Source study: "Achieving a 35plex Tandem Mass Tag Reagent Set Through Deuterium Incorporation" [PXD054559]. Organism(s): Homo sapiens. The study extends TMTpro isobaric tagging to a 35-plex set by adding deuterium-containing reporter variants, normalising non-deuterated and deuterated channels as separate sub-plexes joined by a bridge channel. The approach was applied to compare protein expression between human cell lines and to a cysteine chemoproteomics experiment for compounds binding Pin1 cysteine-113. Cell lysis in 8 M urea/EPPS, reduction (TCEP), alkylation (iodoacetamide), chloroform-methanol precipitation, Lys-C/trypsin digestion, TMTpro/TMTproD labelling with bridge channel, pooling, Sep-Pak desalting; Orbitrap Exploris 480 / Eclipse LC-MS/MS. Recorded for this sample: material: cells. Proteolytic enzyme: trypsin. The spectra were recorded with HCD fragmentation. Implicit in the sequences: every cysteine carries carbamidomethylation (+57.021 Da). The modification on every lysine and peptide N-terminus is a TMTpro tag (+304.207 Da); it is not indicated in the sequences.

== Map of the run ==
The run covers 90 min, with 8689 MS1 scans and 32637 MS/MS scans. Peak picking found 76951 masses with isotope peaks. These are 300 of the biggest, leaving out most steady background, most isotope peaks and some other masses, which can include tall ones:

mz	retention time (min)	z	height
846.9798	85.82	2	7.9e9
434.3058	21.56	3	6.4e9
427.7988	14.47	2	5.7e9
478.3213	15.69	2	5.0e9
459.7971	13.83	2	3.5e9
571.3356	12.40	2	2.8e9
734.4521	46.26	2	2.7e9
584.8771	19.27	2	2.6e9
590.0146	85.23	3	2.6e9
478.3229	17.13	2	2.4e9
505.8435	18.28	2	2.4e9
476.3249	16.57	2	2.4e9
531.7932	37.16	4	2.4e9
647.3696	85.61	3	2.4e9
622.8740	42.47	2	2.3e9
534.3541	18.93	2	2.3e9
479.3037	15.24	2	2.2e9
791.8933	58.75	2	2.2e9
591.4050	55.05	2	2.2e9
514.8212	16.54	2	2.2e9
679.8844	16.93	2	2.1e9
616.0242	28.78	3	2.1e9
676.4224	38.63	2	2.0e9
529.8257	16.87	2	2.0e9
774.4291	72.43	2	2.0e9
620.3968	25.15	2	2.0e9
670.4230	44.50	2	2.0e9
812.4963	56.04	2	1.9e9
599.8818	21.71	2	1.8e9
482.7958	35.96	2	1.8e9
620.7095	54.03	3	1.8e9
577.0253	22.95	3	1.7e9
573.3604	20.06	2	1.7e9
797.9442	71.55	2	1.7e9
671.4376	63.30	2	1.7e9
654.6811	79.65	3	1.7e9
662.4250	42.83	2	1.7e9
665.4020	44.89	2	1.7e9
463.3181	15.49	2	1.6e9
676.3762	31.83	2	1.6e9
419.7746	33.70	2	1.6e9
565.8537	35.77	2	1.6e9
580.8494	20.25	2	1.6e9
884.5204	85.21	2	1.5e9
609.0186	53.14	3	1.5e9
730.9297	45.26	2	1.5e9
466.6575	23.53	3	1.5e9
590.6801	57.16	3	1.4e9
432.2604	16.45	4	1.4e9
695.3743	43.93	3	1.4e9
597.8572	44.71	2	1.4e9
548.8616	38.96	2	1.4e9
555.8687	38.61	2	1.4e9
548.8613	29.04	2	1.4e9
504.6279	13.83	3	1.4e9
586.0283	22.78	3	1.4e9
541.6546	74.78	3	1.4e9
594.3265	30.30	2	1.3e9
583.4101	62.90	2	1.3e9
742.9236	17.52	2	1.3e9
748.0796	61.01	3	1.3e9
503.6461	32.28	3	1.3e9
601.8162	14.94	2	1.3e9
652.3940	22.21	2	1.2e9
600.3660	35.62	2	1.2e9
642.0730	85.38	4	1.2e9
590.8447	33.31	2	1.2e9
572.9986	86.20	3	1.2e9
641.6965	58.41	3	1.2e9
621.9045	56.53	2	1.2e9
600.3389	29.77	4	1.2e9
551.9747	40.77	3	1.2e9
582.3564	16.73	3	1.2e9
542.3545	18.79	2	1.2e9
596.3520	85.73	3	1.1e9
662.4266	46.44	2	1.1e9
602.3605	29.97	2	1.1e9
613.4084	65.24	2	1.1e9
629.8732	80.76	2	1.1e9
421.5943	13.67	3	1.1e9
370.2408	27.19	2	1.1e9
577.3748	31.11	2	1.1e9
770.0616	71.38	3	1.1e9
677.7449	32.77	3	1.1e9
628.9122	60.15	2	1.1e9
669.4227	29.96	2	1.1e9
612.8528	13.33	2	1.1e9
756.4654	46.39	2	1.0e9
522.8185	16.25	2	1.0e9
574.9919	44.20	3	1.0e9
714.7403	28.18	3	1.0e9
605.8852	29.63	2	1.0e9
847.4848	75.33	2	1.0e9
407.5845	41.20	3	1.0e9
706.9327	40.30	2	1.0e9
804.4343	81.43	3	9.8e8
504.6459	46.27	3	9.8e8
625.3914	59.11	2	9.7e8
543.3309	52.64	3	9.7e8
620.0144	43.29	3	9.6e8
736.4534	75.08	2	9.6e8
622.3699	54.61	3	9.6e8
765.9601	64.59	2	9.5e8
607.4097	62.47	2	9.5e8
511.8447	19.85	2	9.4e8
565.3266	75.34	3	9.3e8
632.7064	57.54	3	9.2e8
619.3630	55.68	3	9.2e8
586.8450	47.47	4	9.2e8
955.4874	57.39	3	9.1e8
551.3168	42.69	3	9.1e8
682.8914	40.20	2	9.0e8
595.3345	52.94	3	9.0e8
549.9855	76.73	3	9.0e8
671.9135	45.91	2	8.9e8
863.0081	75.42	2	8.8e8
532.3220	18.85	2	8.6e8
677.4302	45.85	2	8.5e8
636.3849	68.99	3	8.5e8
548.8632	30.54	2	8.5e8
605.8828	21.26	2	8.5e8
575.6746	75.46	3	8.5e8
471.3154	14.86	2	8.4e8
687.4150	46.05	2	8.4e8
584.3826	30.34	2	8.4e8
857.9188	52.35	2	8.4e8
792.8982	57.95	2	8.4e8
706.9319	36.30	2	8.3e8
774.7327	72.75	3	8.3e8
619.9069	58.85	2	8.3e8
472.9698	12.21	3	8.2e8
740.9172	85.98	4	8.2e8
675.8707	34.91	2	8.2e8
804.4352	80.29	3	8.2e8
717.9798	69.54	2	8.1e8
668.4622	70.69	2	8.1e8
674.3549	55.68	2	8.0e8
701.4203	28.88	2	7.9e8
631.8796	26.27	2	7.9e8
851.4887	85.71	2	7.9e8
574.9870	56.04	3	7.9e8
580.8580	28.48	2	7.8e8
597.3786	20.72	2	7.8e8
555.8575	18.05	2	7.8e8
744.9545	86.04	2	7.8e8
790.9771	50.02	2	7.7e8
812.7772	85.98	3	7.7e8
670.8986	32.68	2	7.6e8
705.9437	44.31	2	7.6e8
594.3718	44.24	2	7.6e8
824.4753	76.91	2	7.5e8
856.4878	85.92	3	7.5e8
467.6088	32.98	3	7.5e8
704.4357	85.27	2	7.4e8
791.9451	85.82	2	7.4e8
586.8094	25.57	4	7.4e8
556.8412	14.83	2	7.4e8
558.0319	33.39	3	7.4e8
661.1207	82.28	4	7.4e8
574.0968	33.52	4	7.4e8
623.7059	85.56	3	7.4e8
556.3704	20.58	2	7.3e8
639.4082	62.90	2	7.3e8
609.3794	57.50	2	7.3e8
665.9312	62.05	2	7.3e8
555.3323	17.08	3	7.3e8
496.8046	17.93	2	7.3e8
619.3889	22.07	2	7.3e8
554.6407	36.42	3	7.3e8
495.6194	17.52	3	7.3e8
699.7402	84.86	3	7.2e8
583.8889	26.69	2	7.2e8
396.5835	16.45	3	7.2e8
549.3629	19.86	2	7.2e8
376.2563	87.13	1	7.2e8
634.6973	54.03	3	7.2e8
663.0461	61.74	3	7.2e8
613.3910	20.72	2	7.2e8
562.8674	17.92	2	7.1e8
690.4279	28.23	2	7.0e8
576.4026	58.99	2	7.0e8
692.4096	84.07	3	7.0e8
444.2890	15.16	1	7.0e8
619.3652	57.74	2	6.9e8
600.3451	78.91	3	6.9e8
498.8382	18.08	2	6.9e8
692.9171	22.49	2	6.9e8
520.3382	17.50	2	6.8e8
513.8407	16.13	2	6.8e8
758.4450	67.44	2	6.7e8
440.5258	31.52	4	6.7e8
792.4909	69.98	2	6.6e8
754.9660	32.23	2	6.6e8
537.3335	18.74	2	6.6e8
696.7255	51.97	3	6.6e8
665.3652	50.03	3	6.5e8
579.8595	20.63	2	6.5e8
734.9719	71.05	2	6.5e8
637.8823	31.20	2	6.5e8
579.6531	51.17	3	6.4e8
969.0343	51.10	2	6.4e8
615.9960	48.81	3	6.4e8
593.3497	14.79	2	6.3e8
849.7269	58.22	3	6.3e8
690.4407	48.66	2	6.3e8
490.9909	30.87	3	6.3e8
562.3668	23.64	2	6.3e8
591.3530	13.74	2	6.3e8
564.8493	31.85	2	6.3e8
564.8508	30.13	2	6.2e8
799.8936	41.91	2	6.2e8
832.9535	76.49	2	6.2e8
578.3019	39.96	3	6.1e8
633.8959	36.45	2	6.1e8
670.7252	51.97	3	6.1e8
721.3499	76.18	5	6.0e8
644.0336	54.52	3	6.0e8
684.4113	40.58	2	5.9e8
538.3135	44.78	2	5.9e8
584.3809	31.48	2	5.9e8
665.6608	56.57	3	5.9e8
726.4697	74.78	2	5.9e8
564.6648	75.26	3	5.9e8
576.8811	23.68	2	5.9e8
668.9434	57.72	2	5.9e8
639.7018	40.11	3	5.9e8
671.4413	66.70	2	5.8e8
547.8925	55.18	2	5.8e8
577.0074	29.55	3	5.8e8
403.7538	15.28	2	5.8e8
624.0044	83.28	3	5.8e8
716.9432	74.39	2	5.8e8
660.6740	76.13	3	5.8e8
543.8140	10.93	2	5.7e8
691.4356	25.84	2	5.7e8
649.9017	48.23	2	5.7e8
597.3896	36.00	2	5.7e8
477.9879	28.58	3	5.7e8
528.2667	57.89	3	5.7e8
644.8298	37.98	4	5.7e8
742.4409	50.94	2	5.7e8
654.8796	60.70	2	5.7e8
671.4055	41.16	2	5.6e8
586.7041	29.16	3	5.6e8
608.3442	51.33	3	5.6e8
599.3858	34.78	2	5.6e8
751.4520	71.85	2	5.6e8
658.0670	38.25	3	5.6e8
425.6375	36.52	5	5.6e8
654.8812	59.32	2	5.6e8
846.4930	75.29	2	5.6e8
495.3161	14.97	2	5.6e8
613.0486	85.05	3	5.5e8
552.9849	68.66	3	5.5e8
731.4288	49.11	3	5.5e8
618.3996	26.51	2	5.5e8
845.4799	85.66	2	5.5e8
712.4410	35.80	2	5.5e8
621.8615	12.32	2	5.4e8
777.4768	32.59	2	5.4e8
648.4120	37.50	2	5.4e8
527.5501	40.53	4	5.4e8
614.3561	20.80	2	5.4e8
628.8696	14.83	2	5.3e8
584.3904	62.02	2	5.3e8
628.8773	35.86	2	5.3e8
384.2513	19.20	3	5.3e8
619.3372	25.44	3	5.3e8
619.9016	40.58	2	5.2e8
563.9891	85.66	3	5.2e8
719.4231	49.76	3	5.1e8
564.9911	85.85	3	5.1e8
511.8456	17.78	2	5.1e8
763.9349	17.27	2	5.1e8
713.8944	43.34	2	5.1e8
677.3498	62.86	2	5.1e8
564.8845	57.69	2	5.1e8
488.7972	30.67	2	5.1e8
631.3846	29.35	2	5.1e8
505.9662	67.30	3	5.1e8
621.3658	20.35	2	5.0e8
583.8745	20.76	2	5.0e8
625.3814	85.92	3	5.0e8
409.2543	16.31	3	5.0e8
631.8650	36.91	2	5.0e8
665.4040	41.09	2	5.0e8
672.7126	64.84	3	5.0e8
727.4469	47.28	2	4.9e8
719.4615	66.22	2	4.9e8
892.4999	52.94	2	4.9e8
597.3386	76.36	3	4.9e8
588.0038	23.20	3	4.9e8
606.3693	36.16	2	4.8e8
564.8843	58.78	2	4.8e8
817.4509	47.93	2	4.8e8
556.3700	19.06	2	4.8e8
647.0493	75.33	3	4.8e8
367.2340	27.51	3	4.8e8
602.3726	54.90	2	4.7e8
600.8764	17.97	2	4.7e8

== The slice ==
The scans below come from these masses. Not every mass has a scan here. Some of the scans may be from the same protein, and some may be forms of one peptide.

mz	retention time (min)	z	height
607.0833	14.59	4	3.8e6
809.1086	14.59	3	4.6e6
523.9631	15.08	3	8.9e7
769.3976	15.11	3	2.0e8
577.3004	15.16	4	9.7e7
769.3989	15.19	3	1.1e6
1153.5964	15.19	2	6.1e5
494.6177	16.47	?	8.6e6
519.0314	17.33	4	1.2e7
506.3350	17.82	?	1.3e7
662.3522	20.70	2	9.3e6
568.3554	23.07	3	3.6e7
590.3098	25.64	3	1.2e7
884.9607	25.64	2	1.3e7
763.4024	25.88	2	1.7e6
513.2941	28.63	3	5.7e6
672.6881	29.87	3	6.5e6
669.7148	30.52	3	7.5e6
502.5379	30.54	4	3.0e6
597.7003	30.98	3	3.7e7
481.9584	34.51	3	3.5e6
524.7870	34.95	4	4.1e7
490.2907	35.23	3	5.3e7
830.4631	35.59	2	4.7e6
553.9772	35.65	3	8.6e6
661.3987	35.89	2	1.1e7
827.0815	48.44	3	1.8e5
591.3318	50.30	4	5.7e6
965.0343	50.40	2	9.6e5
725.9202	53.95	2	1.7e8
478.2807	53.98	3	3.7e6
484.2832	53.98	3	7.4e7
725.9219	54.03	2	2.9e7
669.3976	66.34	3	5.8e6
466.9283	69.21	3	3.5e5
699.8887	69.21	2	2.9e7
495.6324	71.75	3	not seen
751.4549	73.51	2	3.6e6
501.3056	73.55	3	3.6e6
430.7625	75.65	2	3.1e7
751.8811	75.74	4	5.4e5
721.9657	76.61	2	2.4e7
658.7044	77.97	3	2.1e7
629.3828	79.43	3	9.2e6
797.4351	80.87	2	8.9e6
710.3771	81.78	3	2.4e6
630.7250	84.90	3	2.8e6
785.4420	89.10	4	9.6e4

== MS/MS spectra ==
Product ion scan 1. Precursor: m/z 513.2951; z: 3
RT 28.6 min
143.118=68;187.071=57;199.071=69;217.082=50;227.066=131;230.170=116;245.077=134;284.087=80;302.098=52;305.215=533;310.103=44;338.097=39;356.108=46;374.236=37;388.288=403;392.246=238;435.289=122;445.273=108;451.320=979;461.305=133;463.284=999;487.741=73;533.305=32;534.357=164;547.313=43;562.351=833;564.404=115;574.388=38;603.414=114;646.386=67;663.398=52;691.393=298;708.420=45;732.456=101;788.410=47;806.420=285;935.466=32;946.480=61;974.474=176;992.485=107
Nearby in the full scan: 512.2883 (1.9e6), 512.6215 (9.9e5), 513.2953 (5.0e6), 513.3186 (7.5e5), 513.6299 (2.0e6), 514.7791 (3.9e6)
Sequence: none found

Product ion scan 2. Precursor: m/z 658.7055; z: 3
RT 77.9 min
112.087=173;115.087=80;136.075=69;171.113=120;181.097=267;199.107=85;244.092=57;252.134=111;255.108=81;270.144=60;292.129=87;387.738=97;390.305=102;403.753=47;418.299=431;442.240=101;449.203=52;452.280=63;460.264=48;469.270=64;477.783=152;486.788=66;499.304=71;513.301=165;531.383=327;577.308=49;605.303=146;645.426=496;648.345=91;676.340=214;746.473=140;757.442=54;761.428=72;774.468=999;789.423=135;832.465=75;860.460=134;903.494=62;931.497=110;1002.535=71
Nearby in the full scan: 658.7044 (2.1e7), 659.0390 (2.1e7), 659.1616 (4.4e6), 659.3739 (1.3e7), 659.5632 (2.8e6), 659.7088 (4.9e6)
Sequence: IINEPTAAAIAYGLD[Dehydrated]R
Match probability: 0.85
Protein: Heat shock 70 kDa protein 1A (HSPA1A, P0DMV8) (or a close relative)
Fragment assignments:
  442.240 y4
  605.303 y5
  676.340 y6
  789.423 y7
  860.460 y8
  931.497 y9
  1002.535 y10
  418.299 b1
  531.383 b2
  645.426 b3
  774.468 b4
  255.108 y2-17
  757.442 b4-17
  390.305 a1
  746.473 a4
  171.113 GL internal
  181.097 PT-18 internal
  199.107 PT internal
  244.092 NE internal
  252.134 PTA-18 internal
  270.144 PTA internal
  292.129 AYG internal
  112.087 Imm-R-17
  136.075 Imm-Y

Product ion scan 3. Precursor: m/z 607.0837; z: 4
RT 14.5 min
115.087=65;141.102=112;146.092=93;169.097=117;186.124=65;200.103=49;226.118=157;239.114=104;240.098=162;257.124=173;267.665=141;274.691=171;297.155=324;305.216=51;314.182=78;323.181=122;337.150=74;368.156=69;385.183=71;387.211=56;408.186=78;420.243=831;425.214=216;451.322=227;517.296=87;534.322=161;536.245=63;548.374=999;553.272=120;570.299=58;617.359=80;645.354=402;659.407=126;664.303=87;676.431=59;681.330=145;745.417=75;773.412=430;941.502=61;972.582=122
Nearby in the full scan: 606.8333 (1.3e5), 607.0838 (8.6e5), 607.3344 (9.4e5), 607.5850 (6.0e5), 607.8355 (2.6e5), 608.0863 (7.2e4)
Sequence: DPQQPAQQQQPAQQPK
Match probability: 0.99
Protein: Cyclin-K (CCNK, O75909)
Fragment assignments:
  451.322 y1
  548.374 y2
  274.691 y2^2
  676.431 y3
  972.582 y6
  420.243 b1
  517.296 b2
  645.354 b3
  773.412 b4
  941.502 b6
  659.407 y3-17
  617.359 a3
  745.417 a4
  141.102 PA-28 internal
  169.097 PA internal
  200.103 AQ internal
  226.118 PQ internal
  257.124 QQ internal
  297.155 QPA internal
  385.183 QQQ internal
  425.214 QQPA internal
  553.272 PAQQQ internal
  681.330 PAQQQQ internal
  305.216 whole tag

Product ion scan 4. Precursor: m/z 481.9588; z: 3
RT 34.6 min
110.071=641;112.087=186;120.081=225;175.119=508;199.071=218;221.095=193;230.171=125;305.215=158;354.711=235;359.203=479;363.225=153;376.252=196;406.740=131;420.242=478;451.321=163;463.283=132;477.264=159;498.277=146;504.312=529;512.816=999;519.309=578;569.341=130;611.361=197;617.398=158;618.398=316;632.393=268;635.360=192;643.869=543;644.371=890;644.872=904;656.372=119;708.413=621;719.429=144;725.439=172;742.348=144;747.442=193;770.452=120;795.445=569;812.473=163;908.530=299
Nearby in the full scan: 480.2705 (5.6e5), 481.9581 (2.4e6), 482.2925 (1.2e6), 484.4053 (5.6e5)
Sequence: DVLSPLRPSR
Match probability: 0.99
Protein: Kinesin-like protein KIF1A (KIF1A, Q12756)
Fragment assignments:
  175.119 y1
  359.203 y3
  725.439 y6
  363.225 y6^2
  812.473 y7
  406.740 y7^2
  463.283 y8^2
  512.816 y9^2
  420.242 b1
  519.309 b2
  632.393 b3
  719.429 b4
  498.277 y4-17
  611.361 y5-17
  708.413 y6-17
  354.711 y6-17^2
  795.445 y7-17
  908.530 y8-17
  112.087 Imm-R-17
  305.215 whole tag

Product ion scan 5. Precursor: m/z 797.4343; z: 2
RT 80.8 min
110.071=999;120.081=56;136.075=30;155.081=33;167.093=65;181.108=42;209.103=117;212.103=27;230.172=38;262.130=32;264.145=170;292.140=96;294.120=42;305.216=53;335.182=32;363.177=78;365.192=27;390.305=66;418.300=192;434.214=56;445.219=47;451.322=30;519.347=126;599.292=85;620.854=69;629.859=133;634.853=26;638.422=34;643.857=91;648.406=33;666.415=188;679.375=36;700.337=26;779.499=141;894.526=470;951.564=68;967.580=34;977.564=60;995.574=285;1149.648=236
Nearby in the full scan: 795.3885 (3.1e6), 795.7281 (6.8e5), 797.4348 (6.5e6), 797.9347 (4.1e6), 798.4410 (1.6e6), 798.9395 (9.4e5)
Sequence: ITFLDTPGHAAF
Match probability: 0.99
Protein: Translation initiation factor IF-2, mitochondrial (MTIF2, P46199)
Fragment assignments:
  445.219 y4
  599.292 y6
  700.337 y7
  418.300 b1
  519.347 b2
  666.415 b3
  779.499 b4
  894.526 b5
  995.574 b6
  1149.648 b8
  643.857 b9^2
  679.375 b10^2
  648.406 b3-18
  977.564 b6-18
  634.853 b9-18^2
  390.305 a1
  638.422 a3
  967.580 a6
  155.081 PG internal
  181.108 HA-28 internal
  209.103 HA internal
  292.140 PGH internal
  363.177 PGHA internal
  434.214 PGHAA internal
  110.071 Imm-H
  120.081 Imm-F
  305.216 whole tag

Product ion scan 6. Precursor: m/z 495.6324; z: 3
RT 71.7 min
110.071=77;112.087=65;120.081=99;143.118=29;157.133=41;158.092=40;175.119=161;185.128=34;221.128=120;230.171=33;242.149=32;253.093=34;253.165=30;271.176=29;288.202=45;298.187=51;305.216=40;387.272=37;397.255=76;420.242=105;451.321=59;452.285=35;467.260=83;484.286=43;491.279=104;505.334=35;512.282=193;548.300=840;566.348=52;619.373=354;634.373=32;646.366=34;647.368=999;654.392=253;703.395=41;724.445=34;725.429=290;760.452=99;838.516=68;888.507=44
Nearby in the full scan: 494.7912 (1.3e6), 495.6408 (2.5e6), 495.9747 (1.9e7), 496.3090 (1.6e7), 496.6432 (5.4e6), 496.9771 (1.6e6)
Sequence: DAGVIAGLN[Ammonia-loss]VLR
Match probability: 0.75
Protein: Heat shock 70 kDa protein 1A (HSPA1A, P0DMV8) (or a close relative), if the peptide is right
Fragment assignments:
  175.119 y1
  288.202 y2
  387.272 y3
  484.286 y4
  654.392 y6
  725.429 y7
  838.516 y8
  420.242 b1
  491.279 b2
  548.300 b3
  647.368 b4
  760.452 b5
  888.507 b7
  158.092 y1-17
  271.176 y2-17
  467.260 y4-17
  619.373 a4
  157.133 IA-28 internal
  185.128 IA internal
  242.149 IAG internal
  112.087 Imm-R-17
  305.216 whole tag

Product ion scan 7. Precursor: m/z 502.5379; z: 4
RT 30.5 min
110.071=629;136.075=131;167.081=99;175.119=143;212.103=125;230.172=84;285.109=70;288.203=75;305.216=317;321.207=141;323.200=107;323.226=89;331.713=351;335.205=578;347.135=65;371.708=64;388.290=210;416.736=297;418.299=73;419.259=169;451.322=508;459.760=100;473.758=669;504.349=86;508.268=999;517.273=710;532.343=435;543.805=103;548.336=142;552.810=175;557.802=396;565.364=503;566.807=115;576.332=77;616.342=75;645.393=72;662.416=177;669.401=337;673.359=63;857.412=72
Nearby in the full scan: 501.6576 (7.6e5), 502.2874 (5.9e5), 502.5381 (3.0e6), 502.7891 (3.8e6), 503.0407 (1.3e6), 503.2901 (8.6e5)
Sequence: NIHYNSVVNPNK
Match probability: 0.99
Protein: OTU domain-containing protein 5 (OTUD5, Q96G74)
Fragment assignments:
  451.322 y1
  565.364 y2
  662.416 y3
  331.713 y3^2
  419.259 b1
  532.343 b2
  669.401 b3
  335.205 b3^2
  416.736 b4^2
  473.758 b5^2
  517.273 b6^2
  566.807 b7^2
  616.342 b8^2
  673.359 b9^2
  548.336 y2-17
  645.393 y3-17
  323.200 y3-17^2
  508.268 b6-18^2
  557.802 b7-18^2
  504.349 a2
  212.103 NP internal
  110.071 Imm-H
  136.075 Imm-Y
  305.216 whole tag

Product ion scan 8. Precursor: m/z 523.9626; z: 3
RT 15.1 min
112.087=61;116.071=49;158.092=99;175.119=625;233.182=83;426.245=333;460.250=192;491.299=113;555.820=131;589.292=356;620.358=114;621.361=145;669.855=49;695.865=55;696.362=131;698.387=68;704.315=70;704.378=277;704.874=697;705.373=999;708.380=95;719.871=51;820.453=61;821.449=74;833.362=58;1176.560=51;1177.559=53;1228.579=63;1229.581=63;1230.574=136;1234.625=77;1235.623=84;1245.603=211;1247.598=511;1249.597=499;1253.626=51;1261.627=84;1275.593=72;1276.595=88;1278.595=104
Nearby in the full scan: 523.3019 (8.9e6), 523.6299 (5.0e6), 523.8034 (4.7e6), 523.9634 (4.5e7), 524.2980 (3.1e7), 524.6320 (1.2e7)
Sequence: KEDELGDR
Match probability: 0.99
Protein: Interleukin-18 (IL18, Q14116)
Fragment assignments:
  175.119 y1
  460.250 y4
  589.292 y5
  704.315 y6
  833.362 y7
  491.299 b3^2
  555.820 b4^2
  698.387 b7^2
  158.092 y1-17
  112.087 Imm-R-17

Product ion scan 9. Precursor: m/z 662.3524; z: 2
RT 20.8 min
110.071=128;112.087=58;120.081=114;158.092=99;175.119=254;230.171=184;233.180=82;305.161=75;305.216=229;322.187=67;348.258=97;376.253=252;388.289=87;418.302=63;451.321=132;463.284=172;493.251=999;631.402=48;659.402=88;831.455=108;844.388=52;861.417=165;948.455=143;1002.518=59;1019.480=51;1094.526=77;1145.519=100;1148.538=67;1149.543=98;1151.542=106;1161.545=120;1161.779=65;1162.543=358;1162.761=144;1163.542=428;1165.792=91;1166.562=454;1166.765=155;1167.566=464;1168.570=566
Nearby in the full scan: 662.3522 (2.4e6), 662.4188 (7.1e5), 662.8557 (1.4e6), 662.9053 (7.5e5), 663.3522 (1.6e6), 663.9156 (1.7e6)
Sequence: ASPVGDGNFR
Match probability: 0.99
Protein: C2 domain-containing protein 5 (C2CD5, Q86YS7)
Fragment assignments:
  175.119 y1
  322.187 y2
  493.251 y4
  861.417 y8
  948.455 y9
  376.253 b1
  463.284 b2
  659.402 b4
  831.455 b6
  1002.518 b8
  158.092 y1-17
  305.161 y2-17
  844.388 y8-17
  348.258 a1
  112.087 Imm-R-17
  120.081 Imm-F
  305.216 whole tag

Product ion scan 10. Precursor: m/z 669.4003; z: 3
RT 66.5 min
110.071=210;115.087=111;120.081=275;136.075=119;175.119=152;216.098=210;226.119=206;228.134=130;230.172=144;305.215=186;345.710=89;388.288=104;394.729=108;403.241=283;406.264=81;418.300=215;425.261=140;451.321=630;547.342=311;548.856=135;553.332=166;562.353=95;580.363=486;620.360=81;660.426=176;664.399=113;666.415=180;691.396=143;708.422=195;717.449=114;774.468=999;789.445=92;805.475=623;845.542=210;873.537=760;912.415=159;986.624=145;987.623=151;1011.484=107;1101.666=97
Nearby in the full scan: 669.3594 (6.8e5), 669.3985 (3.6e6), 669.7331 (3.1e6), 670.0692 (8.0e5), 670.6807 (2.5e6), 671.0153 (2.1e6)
Sequence: LELGGVINTPQEK
Match probability: 0.99
Protein: BBSome complex member BBS7 (BBS7, Q8IWZ6)
Fragment assignments:
  451.321 y1
  580.363 y2
  708.422 y3
  805.475 y4
  403.241 y4^2
  418.300 b1
  547.342 b2
  660.426 b3
  717.449 b4
  774.468 b5
  873.537 b6
  986.624 b7
  562.353 y2-18
  691.396 y3-17
  345.710 y3-18^2
  394.729 y4-17^2
  845.542 a6
  216.098 NT internal
  226.119 PQ internal
  228.134 IN internal
  305.215 whole tag
  987.623 b7 isotope

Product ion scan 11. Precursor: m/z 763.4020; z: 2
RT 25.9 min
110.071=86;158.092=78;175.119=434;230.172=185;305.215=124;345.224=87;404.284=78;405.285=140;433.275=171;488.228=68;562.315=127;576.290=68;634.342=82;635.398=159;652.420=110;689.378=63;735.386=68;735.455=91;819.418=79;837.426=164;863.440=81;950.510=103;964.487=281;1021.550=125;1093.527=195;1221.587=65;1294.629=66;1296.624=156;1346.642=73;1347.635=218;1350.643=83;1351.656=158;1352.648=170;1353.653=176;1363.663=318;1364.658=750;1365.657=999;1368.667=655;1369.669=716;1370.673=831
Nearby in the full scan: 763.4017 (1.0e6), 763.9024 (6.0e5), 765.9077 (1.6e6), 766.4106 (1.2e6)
Sequence: QETSSLACGLR
Match probability: 0.99
Protein: Brefeldin A-inhibited guanine nucleotide-exchange protein 1 (ARFGEF1, Q9Y6D6)
Fragment assignments:
  175.119 y1
  345.224 y3
  576.290 y5
  689.378 y6
  863.440 y8
  964.487 y9
  1093.527 y10
  433.275 b1
  562.315 b2
  837.426 b5
  950.510 b6
  1021.550 b7
  158.092 y1-17
  488.228 y4-17
  819.418 b5-18
  305.215 whole tag

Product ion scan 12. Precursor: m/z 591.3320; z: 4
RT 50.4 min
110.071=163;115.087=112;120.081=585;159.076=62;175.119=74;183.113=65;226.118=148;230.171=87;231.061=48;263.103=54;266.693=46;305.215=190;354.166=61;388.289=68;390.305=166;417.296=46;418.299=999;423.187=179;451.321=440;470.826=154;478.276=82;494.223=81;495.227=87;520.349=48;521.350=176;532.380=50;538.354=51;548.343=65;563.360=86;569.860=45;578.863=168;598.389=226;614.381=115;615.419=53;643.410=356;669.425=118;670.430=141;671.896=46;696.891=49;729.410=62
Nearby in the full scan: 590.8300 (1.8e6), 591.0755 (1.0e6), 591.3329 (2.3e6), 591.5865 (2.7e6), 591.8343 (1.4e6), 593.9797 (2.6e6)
Sequence: LPQFDDDADTGKK
Match probability: 0.99
Protein: Zinc finger HIT domain-containing protein 1 (ZNHIT1, O43257)
Fragment assignments:
  451.321 y1
  470.826 y3^2
  521.350 y4^2
  578.863 y5^2
  614.381 y6^2
  671.896 y7^2
  729.410 y8^2
  418.299 b1
  643.410 b3
  569.860 y5-18^2
  390.305 a1
  615.419 a3
  159.076 TG internal
  226.118 PQ internal
  231.061 DD internal
  263.103 FD internal
  120.081 Imm-F
  305.215 whole tag

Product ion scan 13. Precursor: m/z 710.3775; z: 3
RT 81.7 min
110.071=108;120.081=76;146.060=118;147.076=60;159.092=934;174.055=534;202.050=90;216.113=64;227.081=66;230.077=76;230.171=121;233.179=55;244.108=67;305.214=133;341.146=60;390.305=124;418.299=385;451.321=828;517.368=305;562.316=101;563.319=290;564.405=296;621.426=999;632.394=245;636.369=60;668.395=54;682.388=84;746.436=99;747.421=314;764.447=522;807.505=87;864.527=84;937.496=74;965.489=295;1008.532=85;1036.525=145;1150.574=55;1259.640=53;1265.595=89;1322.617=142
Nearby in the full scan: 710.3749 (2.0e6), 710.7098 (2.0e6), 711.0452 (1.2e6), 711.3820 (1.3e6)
Sequence: IVDDW[Dioxidation]ANDGWGLK
Match probability: 0.90
Protein: Calnexin (CANX, P27824)
Fragment assignments:
  451.321 y1
  564.405 y2
  621.426 y3
  807.505 y4
  864.527 y5
  418.299 b1
  517.368 b2
  632.394 b3
  747.421 b4
  965.489 b5
  1036.525 b6
  1150.574 b7
  1265.595 b8
  1322.617 b9
  390.305 a1
  937.496 a5
  1008.532 a6
  216.113 GW-28 internal
  230.077 ND internal
  244.108 GW internal
  159.092 Imm-W
  305.214 whole tag

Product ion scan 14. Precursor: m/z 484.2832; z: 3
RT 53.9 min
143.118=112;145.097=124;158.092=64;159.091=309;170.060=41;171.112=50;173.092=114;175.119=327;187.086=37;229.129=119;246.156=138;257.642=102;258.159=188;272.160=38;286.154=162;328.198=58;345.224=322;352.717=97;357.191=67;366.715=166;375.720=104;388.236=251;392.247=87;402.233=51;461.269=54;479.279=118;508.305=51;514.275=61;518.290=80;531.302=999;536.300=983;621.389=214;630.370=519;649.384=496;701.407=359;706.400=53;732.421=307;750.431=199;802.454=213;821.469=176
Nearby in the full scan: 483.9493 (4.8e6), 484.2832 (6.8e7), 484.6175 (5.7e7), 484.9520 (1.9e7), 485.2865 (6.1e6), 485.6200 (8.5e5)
Sequence: SSGLTAVWVAR
Match probability: 0.99
Protein: Coatomer subunit alpha (COPA, P53621)
Fragment assignments:
  175.119 y1
  246.156 y2
  345.224 y3
  531.302 y4
  630.370 y5
  701.407 y6
  802.454 y7
  392.247 b1
  479.279 b2
  536.300 b3
  649.384 b4
  750.431 b5
  821.469 b6
  158.092 y1-17
  229.129 y2-17
  328.198 y3-17
  514.275 y4-17
  257.642 y4-17^2
  461.269 b2-18
  518.290 b3-18
  732.421 b5-18
  508.305 a3
  621.389 a4
  143.118 GL-28 internal
  145.097 TA-28 internal
  171.112 GL internal
  173.092 TA internal
  258.159 VW-28 internal
  272.160 GLT internal
  286.154 VW internal
  357.191 AVW internal
  159.091 Imm-W

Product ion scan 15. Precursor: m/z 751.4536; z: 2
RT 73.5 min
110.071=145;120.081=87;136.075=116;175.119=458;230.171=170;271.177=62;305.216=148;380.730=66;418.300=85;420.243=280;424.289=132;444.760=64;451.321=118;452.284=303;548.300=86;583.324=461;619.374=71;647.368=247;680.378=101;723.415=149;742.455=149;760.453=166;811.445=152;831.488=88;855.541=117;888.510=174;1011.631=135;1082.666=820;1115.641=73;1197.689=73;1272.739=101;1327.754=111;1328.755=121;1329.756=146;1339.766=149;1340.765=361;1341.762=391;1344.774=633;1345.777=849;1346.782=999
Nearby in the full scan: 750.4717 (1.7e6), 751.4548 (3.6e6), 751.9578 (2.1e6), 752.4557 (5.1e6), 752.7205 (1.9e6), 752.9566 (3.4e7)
Sequence: DAGVIAGLNVLR
Match probability: 0.99
Protein: Heat shock 70 kDa protein 1A (HSPA1A, P0DMV8) (or a close relative)
Fragment assignments:
  175.119 y1
  742.455 y7
  855.541 y8
  1011.631 y10
  1082.666 y11
  420.243 b1
  548.300 b3
  647.368 b4
  760.453 b5
  831.488 b6
  888.510 b7
  1115.641 b9
  271.177 y2-17
  1197.689 b10-17
  619.374 a4
  305.216 whole tag

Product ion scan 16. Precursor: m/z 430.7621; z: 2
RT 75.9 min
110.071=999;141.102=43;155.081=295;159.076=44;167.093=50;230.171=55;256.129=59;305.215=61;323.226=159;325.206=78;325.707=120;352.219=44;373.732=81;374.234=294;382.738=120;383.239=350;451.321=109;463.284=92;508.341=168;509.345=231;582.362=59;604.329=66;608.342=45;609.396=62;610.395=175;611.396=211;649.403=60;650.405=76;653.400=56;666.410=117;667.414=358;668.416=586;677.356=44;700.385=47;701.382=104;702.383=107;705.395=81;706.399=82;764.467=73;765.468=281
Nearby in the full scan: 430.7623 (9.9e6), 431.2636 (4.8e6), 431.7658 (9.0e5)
Sequence: no confident match

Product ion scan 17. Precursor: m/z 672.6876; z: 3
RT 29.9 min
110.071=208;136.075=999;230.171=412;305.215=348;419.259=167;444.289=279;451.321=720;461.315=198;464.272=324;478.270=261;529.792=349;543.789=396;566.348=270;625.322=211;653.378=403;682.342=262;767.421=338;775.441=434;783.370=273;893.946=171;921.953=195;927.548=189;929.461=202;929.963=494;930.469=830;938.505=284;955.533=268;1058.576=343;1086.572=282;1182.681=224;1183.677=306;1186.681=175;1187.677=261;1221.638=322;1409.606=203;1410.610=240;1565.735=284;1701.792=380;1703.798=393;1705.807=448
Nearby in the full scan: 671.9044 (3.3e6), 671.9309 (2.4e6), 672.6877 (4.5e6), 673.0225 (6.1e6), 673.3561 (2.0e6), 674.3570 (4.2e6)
Sequence: RPYAYMYNSDK
Match probability: 0.99
Protein: Kinesin-like protein KIF1A (KIF1A, Q12756)
Fragment assignments:
  451.321 y1
  566.348 y2
  653.378 y3
  767.421 y4
  461.315 b1
  955.533 b5
  478.270 b5^2
  1086.572 b6
  543.789 b6^2
  625.322 b7^2
  682.342 b8^2
  1565.735 b10
  783.370 b10^2
  775.441 b4-17
  938.505 b5-17
  1058.576 a6
  136.075 Imm-Y
  305.215 whole tag

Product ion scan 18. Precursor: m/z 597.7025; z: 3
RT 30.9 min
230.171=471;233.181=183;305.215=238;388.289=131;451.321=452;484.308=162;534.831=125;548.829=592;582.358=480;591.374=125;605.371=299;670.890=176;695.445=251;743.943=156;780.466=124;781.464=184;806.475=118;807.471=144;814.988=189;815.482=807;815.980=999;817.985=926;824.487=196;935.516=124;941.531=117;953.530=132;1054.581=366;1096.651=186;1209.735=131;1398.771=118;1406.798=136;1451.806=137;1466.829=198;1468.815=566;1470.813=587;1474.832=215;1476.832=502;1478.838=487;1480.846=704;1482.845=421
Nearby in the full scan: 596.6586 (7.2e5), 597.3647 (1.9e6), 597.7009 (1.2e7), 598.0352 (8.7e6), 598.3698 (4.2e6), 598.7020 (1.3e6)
Sequence: KTEEIMK
Match probability: 0.99
Protein: Acyl-coenzyme A diphosphatase NUDT19 (NUDT19, A8MXV4)
Fragment assignments:
  451.321 y1
  582.358 y2
  695.445 y3
  824.487 y4
  953.530 y5
  1054.581 y6
  484.308 b3^2
  1096.651 b4
  548.829 b4^2
  1209.735 b5
  605.371 b5^2
  670.890 b6^2
  806.475 y4-18
  935.516 y5-18
  305.215 whole tag

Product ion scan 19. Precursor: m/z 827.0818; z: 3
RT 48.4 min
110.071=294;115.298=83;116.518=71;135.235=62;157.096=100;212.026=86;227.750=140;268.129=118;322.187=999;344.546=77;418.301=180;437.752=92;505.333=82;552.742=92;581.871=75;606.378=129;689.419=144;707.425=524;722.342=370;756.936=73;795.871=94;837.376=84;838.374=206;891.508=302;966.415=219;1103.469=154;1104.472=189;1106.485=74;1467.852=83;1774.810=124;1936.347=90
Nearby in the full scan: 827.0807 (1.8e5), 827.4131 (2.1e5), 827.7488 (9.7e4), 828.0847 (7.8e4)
Sequence: LSTTPSPTSSLHEDGVEDFR
Match probability: 0.99
Protein: TOX high mobility group box family member 4 (TOX4, O94842)
Fragment assignments:
  322.187 y2
  722.342 y6
  837.376 y7
  966.415 y8
  1103.469 y9
  838.374 y15^2
  418.301 b1
  505.333 b2
  606.378 b3
  707.425 b4
  891.508 b6
  689.419 b4-18
  157.096 GV internal
  110.071 Imm-H
  1104.472 y9 isotope

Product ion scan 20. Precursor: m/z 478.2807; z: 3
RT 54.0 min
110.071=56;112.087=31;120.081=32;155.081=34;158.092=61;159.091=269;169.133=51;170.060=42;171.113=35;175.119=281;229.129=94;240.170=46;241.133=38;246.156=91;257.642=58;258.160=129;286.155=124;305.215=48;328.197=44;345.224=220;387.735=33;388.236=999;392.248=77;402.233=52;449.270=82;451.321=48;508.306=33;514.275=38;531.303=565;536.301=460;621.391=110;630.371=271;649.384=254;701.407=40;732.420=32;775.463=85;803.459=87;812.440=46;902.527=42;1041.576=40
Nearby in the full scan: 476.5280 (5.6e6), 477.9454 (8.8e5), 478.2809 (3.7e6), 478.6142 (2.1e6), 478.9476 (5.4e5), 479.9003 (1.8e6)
Compared with scan 14, the neutral mass is about 18.01 Da lighter. Shared peaks include scan 14's b3, b4, y1, y2, y3, y4, y5 and y6. Moved by the same mass: scan 14's b5 to 732.420, b6 to 803.459.
Sequence: SSGLT[Dehydrated]AVWVAR
Match probability: 0.90
Protein: Coatomer subunit alpha (COPA, P53621)
Fragment assignments:
  175.119 y1
  246.156 y2
  345.224 y3
  531.303 y4
  630.371 y5
  701.407 y6
  449.270 y8^2
  1041.576 y10
  392.248 b1
  536.301 b3
  649.384 b4
  732.420 b5
  803.459 b6
  902.527 b7
  158.092 y1-17
  229.129 y2-17
  328.197 y3-17
  514.275 y4-17
  257.642 y4-17^2
  508.306 a3
  621.391 a4
  775.463 a6
  155.081 T[Dehydrated]A internal
  171.113 GL internal
  258.160 VW-28 internal
  286.155 VW internal
  112.087 Imm-R-17
  159.091 Imm-W
  305.215 whole tag

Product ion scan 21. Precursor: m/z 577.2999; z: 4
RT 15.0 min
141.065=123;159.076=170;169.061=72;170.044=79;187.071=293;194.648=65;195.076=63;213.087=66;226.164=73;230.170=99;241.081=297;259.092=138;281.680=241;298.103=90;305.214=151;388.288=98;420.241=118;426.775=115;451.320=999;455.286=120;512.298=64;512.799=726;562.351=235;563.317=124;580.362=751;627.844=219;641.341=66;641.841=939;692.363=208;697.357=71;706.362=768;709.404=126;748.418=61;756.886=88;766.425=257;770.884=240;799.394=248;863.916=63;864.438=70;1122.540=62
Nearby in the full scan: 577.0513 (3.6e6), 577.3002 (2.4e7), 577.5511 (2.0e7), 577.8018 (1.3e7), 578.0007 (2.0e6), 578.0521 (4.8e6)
Sequence: DKGDEEEEGEEK
Match probability: 0.99
Protein: Calnexin (CANX, P27824)
Fragment assignments:
  451.320 y1
  226.164 y1^2
  580.362 y2
  709.404 y3
  766.425 y4
  420.241 b1
  426.775 b2^2
  455.286 b3^2
  512.799 b4^2
  641.841 b6^2
  706.362 b7^2
  770.884 b8^2
  799.394 b9^2
  863.916 b10^2
  562.351 y2-18
  281.680 y2-18^2
  748.418 y4-18
  697.357 b7-18^2
  159.076 EG-28 internal
  169.061 EG-18 internal
  187.071 EG internal
  241.081 EE-18 internal
  259.092 EE internal
  305.214 whole tag

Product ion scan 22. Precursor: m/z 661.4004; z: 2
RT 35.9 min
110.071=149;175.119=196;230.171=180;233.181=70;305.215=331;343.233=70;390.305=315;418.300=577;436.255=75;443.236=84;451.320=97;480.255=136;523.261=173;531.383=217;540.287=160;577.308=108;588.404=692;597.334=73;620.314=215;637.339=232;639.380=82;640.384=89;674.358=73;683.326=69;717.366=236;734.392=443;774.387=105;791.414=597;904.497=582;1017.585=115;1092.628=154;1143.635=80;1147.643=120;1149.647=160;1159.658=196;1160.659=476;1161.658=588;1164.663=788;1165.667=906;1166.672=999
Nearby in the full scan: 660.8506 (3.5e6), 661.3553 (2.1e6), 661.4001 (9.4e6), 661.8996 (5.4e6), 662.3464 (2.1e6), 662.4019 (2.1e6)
Sequence: LLGPPPPGGGR
Match probability: 0.99
Protein: Pre-B-cell leukemia transcription factor 2 (PBX2, P40425)
Fragment assignments:
  175.119 y1
  443.236 y5
  540.287 y6
  637.339 y7
  734.392 y8
  791.414 y9
  904.497 y10
  418.300 b1
  531.383 b2
  588.404 b3
  523.261 y6-17
  620.314 y7-17
  717.366 y8-17
  774.387 y9-17
  390.305 a1
  305.215 whole tag

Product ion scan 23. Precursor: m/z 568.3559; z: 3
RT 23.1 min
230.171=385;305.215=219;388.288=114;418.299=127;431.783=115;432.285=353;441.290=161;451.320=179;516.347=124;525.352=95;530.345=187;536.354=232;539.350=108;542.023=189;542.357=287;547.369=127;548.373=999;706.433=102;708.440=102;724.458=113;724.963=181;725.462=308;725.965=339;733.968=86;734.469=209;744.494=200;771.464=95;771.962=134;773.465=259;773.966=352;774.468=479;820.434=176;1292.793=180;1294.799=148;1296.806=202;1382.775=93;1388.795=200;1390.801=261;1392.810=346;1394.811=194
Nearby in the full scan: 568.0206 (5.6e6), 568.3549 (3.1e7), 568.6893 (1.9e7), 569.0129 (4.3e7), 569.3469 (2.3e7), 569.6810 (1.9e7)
Sequence: ISEADKK
Match probability: 0.45
Protein: Heat shock 70 kDa protein 1A (HSPA1A, P0DMV8), if the peptide is right
Fragment assignments:
  451.320 y1
  418.299 b1
  820.434 b5
  305.215 whole tag

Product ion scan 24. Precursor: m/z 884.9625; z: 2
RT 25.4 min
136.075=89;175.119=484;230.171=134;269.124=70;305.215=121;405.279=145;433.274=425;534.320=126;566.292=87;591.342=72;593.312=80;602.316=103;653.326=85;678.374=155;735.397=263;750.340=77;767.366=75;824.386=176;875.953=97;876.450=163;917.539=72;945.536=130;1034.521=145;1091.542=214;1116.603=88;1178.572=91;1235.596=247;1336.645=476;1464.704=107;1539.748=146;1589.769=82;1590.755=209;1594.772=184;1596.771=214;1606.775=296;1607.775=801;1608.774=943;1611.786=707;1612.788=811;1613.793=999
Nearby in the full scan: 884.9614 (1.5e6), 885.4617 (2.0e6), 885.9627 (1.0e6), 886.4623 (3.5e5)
Sequence: QTGSGPLGNSYVER
Match probability: 0.99
Protein: Death domain-associated protein 6 (DAXX, Q9UER7)
Fragment assignments:
  175.119 y1
  566.292 y4
  653.326 y5
  767.366 y6
  824.386 y7
  1034.521 y9
  1091.542 y10
  1178.572 y11
  1235.596 y12
  1336.645 y13
  433.274 b1
  534.320 b2
  591.342 b3
  678.374 b4
  735.397 b5
  945.536 b7
  1116.603 b9
  750.340 y6-17
  405.279 a1
  917.539 a7
  875.953 p-18^2
  876.450 p-17^2
  136.075 Imm-Y
  305.215 whole tag

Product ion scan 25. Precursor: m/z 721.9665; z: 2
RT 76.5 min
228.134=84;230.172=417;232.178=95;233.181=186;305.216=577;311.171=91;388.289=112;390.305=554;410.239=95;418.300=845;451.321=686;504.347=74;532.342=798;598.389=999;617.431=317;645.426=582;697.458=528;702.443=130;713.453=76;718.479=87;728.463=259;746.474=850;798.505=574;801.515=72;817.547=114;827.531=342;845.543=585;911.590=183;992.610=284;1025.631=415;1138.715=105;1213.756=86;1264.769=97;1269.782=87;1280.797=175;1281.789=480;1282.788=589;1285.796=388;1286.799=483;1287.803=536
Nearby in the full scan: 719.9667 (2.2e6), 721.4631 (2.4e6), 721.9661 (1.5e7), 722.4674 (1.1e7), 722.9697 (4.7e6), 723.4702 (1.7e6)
Sequence: INLTVFK
Match probability: 0.99
Protein: Zinc finger CCCH domain-containing protein 7A (ZC3H7A, Q8IWR0)
Fragment assignments:
  451.321 y1
  598.389 y2
  697.458 y3
  798.505 y4
  911.590 y5
  1025.631 y6
  418.300 b1
  532.342 b2
  645.426 b3
  746.474 b4
  845.543 b5
  992.610 b6
  728.463 b4-18
  827.531 b5-18
  390.305 a1
  504.347 a2
  617.431 a3
  718.479 a4
  817.547 a5
  713.453 p-17^2
  228.134 NL internal
  305.216 whole tag

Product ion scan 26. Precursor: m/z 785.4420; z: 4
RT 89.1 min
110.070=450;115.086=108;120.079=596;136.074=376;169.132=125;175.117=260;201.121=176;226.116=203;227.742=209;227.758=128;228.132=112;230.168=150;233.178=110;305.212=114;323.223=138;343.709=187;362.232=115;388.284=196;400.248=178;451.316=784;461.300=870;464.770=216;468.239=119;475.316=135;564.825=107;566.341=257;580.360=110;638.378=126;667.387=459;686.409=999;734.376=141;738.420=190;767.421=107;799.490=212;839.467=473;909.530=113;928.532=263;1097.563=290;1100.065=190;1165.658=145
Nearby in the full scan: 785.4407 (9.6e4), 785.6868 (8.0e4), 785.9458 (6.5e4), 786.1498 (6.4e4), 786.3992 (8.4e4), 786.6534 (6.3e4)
Sequence: GVPQIEVTFDIDANGILNVTATDK
Match probability: 0.90
Protein: Heat shock 70 kDa protein 1A (HSPA1A, P0DMV8) (or a close relative)
Fragment assignments:
  451.316 y1
  566.341 y2
  667.387 y3
  738.420 y4
  839.467 y5
  1165.658 y8
  362.232 b1
  461.300 b2
  686.409 b4
  799.490 b5
  928.532 b6
  1097.563 y18-17^2
  201.121 VT internal
  226.116 PQ internal
  228.132 LN internal
  468.239 PQIE internal
  120.079 Imm-F
  305.212 whole tag

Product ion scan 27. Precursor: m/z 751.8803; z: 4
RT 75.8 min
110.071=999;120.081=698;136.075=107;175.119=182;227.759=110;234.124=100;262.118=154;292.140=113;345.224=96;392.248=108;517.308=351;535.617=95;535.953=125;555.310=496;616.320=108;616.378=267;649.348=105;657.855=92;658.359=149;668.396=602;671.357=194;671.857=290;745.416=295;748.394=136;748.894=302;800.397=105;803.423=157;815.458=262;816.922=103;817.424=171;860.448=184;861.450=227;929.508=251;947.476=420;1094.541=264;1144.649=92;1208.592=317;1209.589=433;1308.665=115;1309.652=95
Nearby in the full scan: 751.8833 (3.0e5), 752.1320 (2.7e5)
Sequence: SYLFNIM[Oxidation]DTPGHVNFSDEVTAGLR at M+1
Match probability: 0.75
Not ruled out: SYLFNIMDTP[Oxidation]GHVNFSDEVTAGLR at M+1 (prob. 0.20)
These differ only in where the modification sits.
Protein: 116 kDa U5 small nuclear ribonucleoprotein component (EFTUD2, Q15029)
Fragment assignments under the best match:
  175.119 y1
  345.224 y3
  517.308 y5
  616.378 y6
  745.416 y7
  860.448 y8
  947.476 y9
  1094.541 y10
  1208.592 y11
  392.248 b1
  555.310 b2
  668.396 b3
  815.458 b4
  929.508 b5
  234.124 FN-28 internal
  262.118 FN internal
  292.140 PGH internal
  110.071 Imm-H
  120.081 Imm-F
  136.075 Imm-Y
  861.450 y8 isotope
  1209.589 y11 isotope

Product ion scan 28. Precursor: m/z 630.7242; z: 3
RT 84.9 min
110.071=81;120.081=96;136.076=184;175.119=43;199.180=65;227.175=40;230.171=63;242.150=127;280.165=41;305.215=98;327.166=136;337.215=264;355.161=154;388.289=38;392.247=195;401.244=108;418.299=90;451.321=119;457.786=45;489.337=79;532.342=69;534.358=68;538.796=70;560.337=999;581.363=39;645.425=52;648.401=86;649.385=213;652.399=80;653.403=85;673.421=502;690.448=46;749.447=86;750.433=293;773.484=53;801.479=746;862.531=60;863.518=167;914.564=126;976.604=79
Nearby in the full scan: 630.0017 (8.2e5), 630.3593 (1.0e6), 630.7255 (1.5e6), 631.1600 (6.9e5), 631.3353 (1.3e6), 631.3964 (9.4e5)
Sequence: SPALQILLTN[Ammonia-loss]TK
Match probability: 0.70
Protein: Mevalonate kinase (MVK, Q03426), if the peptide is right
Fragment assignments:
  451.321 y1
  649.385 y3
  750.433 y4
  863.518 y5
  976.604 y6
  392.247 b1
  560.337 b3
  673.421 b4
  801.479 b5
  914.564 b6
  534.358 y2-18
  532.342 a3
  645.425 a4
  773.484 a5
  199.180 IL-28 internal
  227.175 IL internal
  242.150 LQ internal
  305.215 whole tag

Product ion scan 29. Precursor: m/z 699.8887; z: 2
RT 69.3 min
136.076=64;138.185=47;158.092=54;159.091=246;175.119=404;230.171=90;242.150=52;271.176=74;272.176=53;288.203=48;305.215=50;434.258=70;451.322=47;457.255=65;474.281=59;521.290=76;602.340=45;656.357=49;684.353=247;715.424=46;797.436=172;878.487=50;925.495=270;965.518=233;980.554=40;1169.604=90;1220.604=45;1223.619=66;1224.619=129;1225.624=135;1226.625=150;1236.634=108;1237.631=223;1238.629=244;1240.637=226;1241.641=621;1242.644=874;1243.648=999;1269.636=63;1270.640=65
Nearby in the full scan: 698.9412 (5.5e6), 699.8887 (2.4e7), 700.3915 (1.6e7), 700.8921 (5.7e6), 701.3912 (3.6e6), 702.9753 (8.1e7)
Sequence: ESYLQWLR
Match probability: 0.99
Protein: OTU domain-containing protein 5 (OTUD5, Q96G74)
Fragment assignments:
  175.119 y1
  288.203 y2
  474.281 y3
  602.340 y4
  715.424 y5
  878.487 y6
  965.518 y7
  434.258 b1
  521.290 b2
  684.353 b3
  797.436 b4
  925.495 b5
  158.092 y1-17
  271.176 y2-17
  457.255 y3-17
  656.357 a3
  136.076 Imm-Y
  159.091 Imm-W
  305.215 whole tag

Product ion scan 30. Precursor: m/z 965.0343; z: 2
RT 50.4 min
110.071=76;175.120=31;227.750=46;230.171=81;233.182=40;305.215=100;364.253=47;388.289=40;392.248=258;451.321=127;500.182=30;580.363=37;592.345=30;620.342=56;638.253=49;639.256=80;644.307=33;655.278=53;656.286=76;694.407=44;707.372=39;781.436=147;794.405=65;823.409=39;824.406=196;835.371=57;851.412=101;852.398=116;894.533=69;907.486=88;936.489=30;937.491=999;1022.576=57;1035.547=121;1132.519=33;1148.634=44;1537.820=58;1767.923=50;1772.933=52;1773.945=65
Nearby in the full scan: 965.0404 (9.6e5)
Sequence: SPMSSLQISNEK
Match probability: 0.99
Protein: Death domain-associated protein 6 (DAXX, Q9UER7)
Fragment assignments:
  451.321 y1
  580.363 y2
  694.407 y3
  781.436 y4
  894.533 y5
  1022.576 y6
  1537.820 y11
  392.248 b1
  620.342 b3
  707.372 b4
  794.405 b5
  907.486 b6
  1035.547 b7
  1148.634 b8
  364.253 a1
  592.345 a3
  644.307 PMSSLQ internal
  305.215 whole tag

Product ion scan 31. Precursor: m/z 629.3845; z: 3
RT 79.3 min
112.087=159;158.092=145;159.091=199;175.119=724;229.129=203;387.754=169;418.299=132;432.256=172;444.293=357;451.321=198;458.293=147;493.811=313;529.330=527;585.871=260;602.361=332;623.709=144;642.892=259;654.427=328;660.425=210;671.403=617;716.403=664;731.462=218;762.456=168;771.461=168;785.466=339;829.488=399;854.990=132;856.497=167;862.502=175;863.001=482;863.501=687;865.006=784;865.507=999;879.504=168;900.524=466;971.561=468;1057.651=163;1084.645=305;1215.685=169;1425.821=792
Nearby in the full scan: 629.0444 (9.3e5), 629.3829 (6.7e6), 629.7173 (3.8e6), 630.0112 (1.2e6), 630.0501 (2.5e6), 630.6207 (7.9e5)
Sequence: RPLMLAALNGLSVAR
Match probability: 0.99
Protein: Tyrosine-protein phosphatase non-receptor type 14 (PTPN14, Q15678)
Fragment assignments:
  175.119 y1
  432.256 y4
  602.361 y6
  716.403 y7
  829.488 y8
  900.524 y9
  971.561 y10
  1084.645 y11
  1215.685 y12
  1425.821 y14
  458.293 b5^2
  493.811 b6^2
  1057.651 b7
  529.330 b7^2
  585.871 b8^2
  642.892 b9^2
  671.403 b10^2
  771.461 b12^2
  158.092 y1-17
  229.129 y2-17
  654.427 b3-17
  785.466 b4-17
  762.456 b12-18^2
  623.709 p-17^3
  112.087 Imm-R-17

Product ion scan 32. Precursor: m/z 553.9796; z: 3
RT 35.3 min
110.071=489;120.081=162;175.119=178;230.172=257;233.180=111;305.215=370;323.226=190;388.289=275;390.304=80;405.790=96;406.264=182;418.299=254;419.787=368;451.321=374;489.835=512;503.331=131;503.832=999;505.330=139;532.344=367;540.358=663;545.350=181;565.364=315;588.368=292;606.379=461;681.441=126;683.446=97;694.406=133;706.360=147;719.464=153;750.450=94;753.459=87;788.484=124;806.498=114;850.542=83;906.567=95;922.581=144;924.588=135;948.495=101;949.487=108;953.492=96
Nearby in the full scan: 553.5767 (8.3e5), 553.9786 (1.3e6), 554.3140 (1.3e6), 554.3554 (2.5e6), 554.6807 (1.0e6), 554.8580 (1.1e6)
Sequence: ISTLSCENK
Match probability: 0.99
Protein: Interleukin-18 (IL18, Q14116)
Fragment assignments:
  451.321 y1
  565.364 y2
  694.406 y3
  418.299 b1
  505.330 b2
  606.379 b3
  719.464 b4
  806.498 b5
  588.368 b3-18
  788.484 b5-18
  390.304 a1
  305.215 whole tag

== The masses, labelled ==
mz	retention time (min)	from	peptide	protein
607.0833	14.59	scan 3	DPQQPAQQQQPAQQPK	CCNK
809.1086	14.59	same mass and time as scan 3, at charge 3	DPQQPAQQQQPAQQPK	CCNK
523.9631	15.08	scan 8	KEDELGDR	IL18
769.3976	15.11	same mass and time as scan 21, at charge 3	DKGDEEEEGEEK	CANX
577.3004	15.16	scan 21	DKGDEEEEGEEK	CANX
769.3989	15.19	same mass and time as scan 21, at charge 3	DKGDEEEEGEEK	CANX
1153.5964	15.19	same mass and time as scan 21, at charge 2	DKGDEEEEGEEK	CANX
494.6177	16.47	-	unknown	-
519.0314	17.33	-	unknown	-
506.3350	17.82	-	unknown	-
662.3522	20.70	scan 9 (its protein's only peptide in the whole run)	ASPVGDGNFR	C2CD5 (rests on one peptide)
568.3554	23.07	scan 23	ISEADKK (only a guess)	HSPA1A, if the peptide is right
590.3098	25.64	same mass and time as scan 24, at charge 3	QTGSGPLGNSYVER	DAXX
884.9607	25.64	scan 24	QTGSGPLGNSYVER	DAXX
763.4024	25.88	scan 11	QETSSLACGLR	ARFGEF1
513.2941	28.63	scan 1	unknown	-
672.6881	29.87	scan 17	RPYAYMYNSDK	KIF1A
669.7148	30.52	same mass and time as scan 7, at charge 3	NIHYNSVVNPNK	OTUD5
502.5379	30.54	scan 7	NIHYNSVVNPNK	OTUD5
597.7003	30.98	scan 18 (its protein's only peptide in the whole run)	KTEEIMK	NUDT19 (rests on one peptide)
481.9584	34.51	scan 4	DVLSPLRPSR	KIF1A
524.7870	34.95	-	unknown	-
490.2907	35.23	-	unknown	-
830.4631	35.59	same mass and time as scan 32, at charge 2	ISTLSCENK	IL18
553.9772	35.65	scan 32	ISTLSCENK	IL18
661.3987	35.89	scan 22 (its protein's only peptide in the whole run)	LLGPPPPGGGR	PBX2 (rests on one peptide)
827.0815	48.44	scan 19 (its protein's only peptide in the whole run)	LSTTPSPTSSLHEDGVEDFR	TOX4 (rests on one peptide)
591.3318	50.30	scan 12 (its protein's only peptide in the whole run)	LPQFDDDADTGKK	ZNHIT1 (rests on one peptide)
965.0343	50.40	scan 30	SPMSSLQISNEK	DAXX
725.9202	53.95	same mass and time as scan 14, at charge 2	SSGLTAVWVAR	COPA
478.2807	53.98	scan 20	SSGLT[Dehydrated]AVWVAR	COPA
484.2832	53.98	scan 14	SSGLTAVWVAR	COPA
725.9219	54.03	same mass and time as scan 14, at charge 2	SSGLTAVWVAR	COPA
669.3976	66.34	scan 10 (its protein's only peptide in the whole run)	LELGGVINTPQEK	BBS7 (rests on one peptide)
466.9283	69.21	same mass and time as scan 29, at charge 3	ESYLQWLR	OTUD5
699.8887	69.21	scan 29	ESYLQWLR	OTUD5
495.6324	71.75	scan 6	DAGVIAGLN[Ammonia-loss]VLR (uncertain)	HSPA1A (or a close relative), if the peptide is right
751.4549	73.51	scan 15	DAGVIAGLNVLR	HSPA1A (or a close relative)
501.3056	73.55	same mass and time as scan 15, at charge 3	DAGVIAGLNVLR	HSPA1A (or a close relative)
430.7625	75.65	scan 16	unknown	-
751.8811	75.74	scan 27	SYLFNIM[Oxidation]DTPGHVNFSDEVTAGLR at M+1 (site uncertain)	EFTUD2
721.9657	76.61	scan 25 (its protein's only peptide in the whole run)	INLTVFK	ZC3H7A (rests on one peptide)
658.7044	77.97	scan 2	IINEPTAAAIAYGLD[Dehydrated]R	HSPA1A (or a close relative)
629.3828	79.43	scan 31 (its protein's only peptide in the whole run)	RPLMLAALNGLSVAR	PTPN14 (rests on one peptide)
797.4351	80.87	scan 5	ITFLDTPGHAAF	MTIF2
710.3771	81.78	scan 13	IVDDW[Dioxidation]ANDGWGLK	CANX
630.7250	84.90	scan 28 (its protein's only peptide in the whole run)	SPALQILLTN[Ammonia-loss]TK (uncertain)	MVK, if the peptide is right (rests on one peptide)
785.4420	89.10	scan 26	GVPQIEVTFDIDANGILNVTATDK	HSPA1A (or a close relative)

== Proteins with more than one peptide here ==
- Scans 2, 15 and 26: 3 peptides of Heat shock 70 kDa protein 1A (HSPA1A, P0DMV8). These scans cover residues 160-187 and 470-493 of its 641 residues. Each could also come from a close relative. Scans 6 and 23 may belong here too.
- Scans 4 and 17: 2 peptides of Kinesin-like protein KIF1A (KIF1A, Q12756). These scans cover residues 1091-1100 and 1601-1611 of its 1690 residues.
- Scans 7 and 29: 2 peptides of OTU domain-containing protein 5 (OTUD5, Q96G74). These scans cover residues 332-343 and 405-412 of its 571 residues.
- Scans 8 and 32: 2 peptides of Interleukin-18 (IL18, Q14116). These scans cover residues 107-115 and 176-183 of its 193 residues.
- Scans 13 and 21: 2 peptides of Calnexin (CANX, P27824). These scans cover residues 446-458 and 536-547 of its 592 residues.
- Scans 24 and 30: 2 peptides of Death domain-associated protein 6 (DAXX, Q9UER7). These scans cover residues 495-506 and 638-651 of its 740 residues.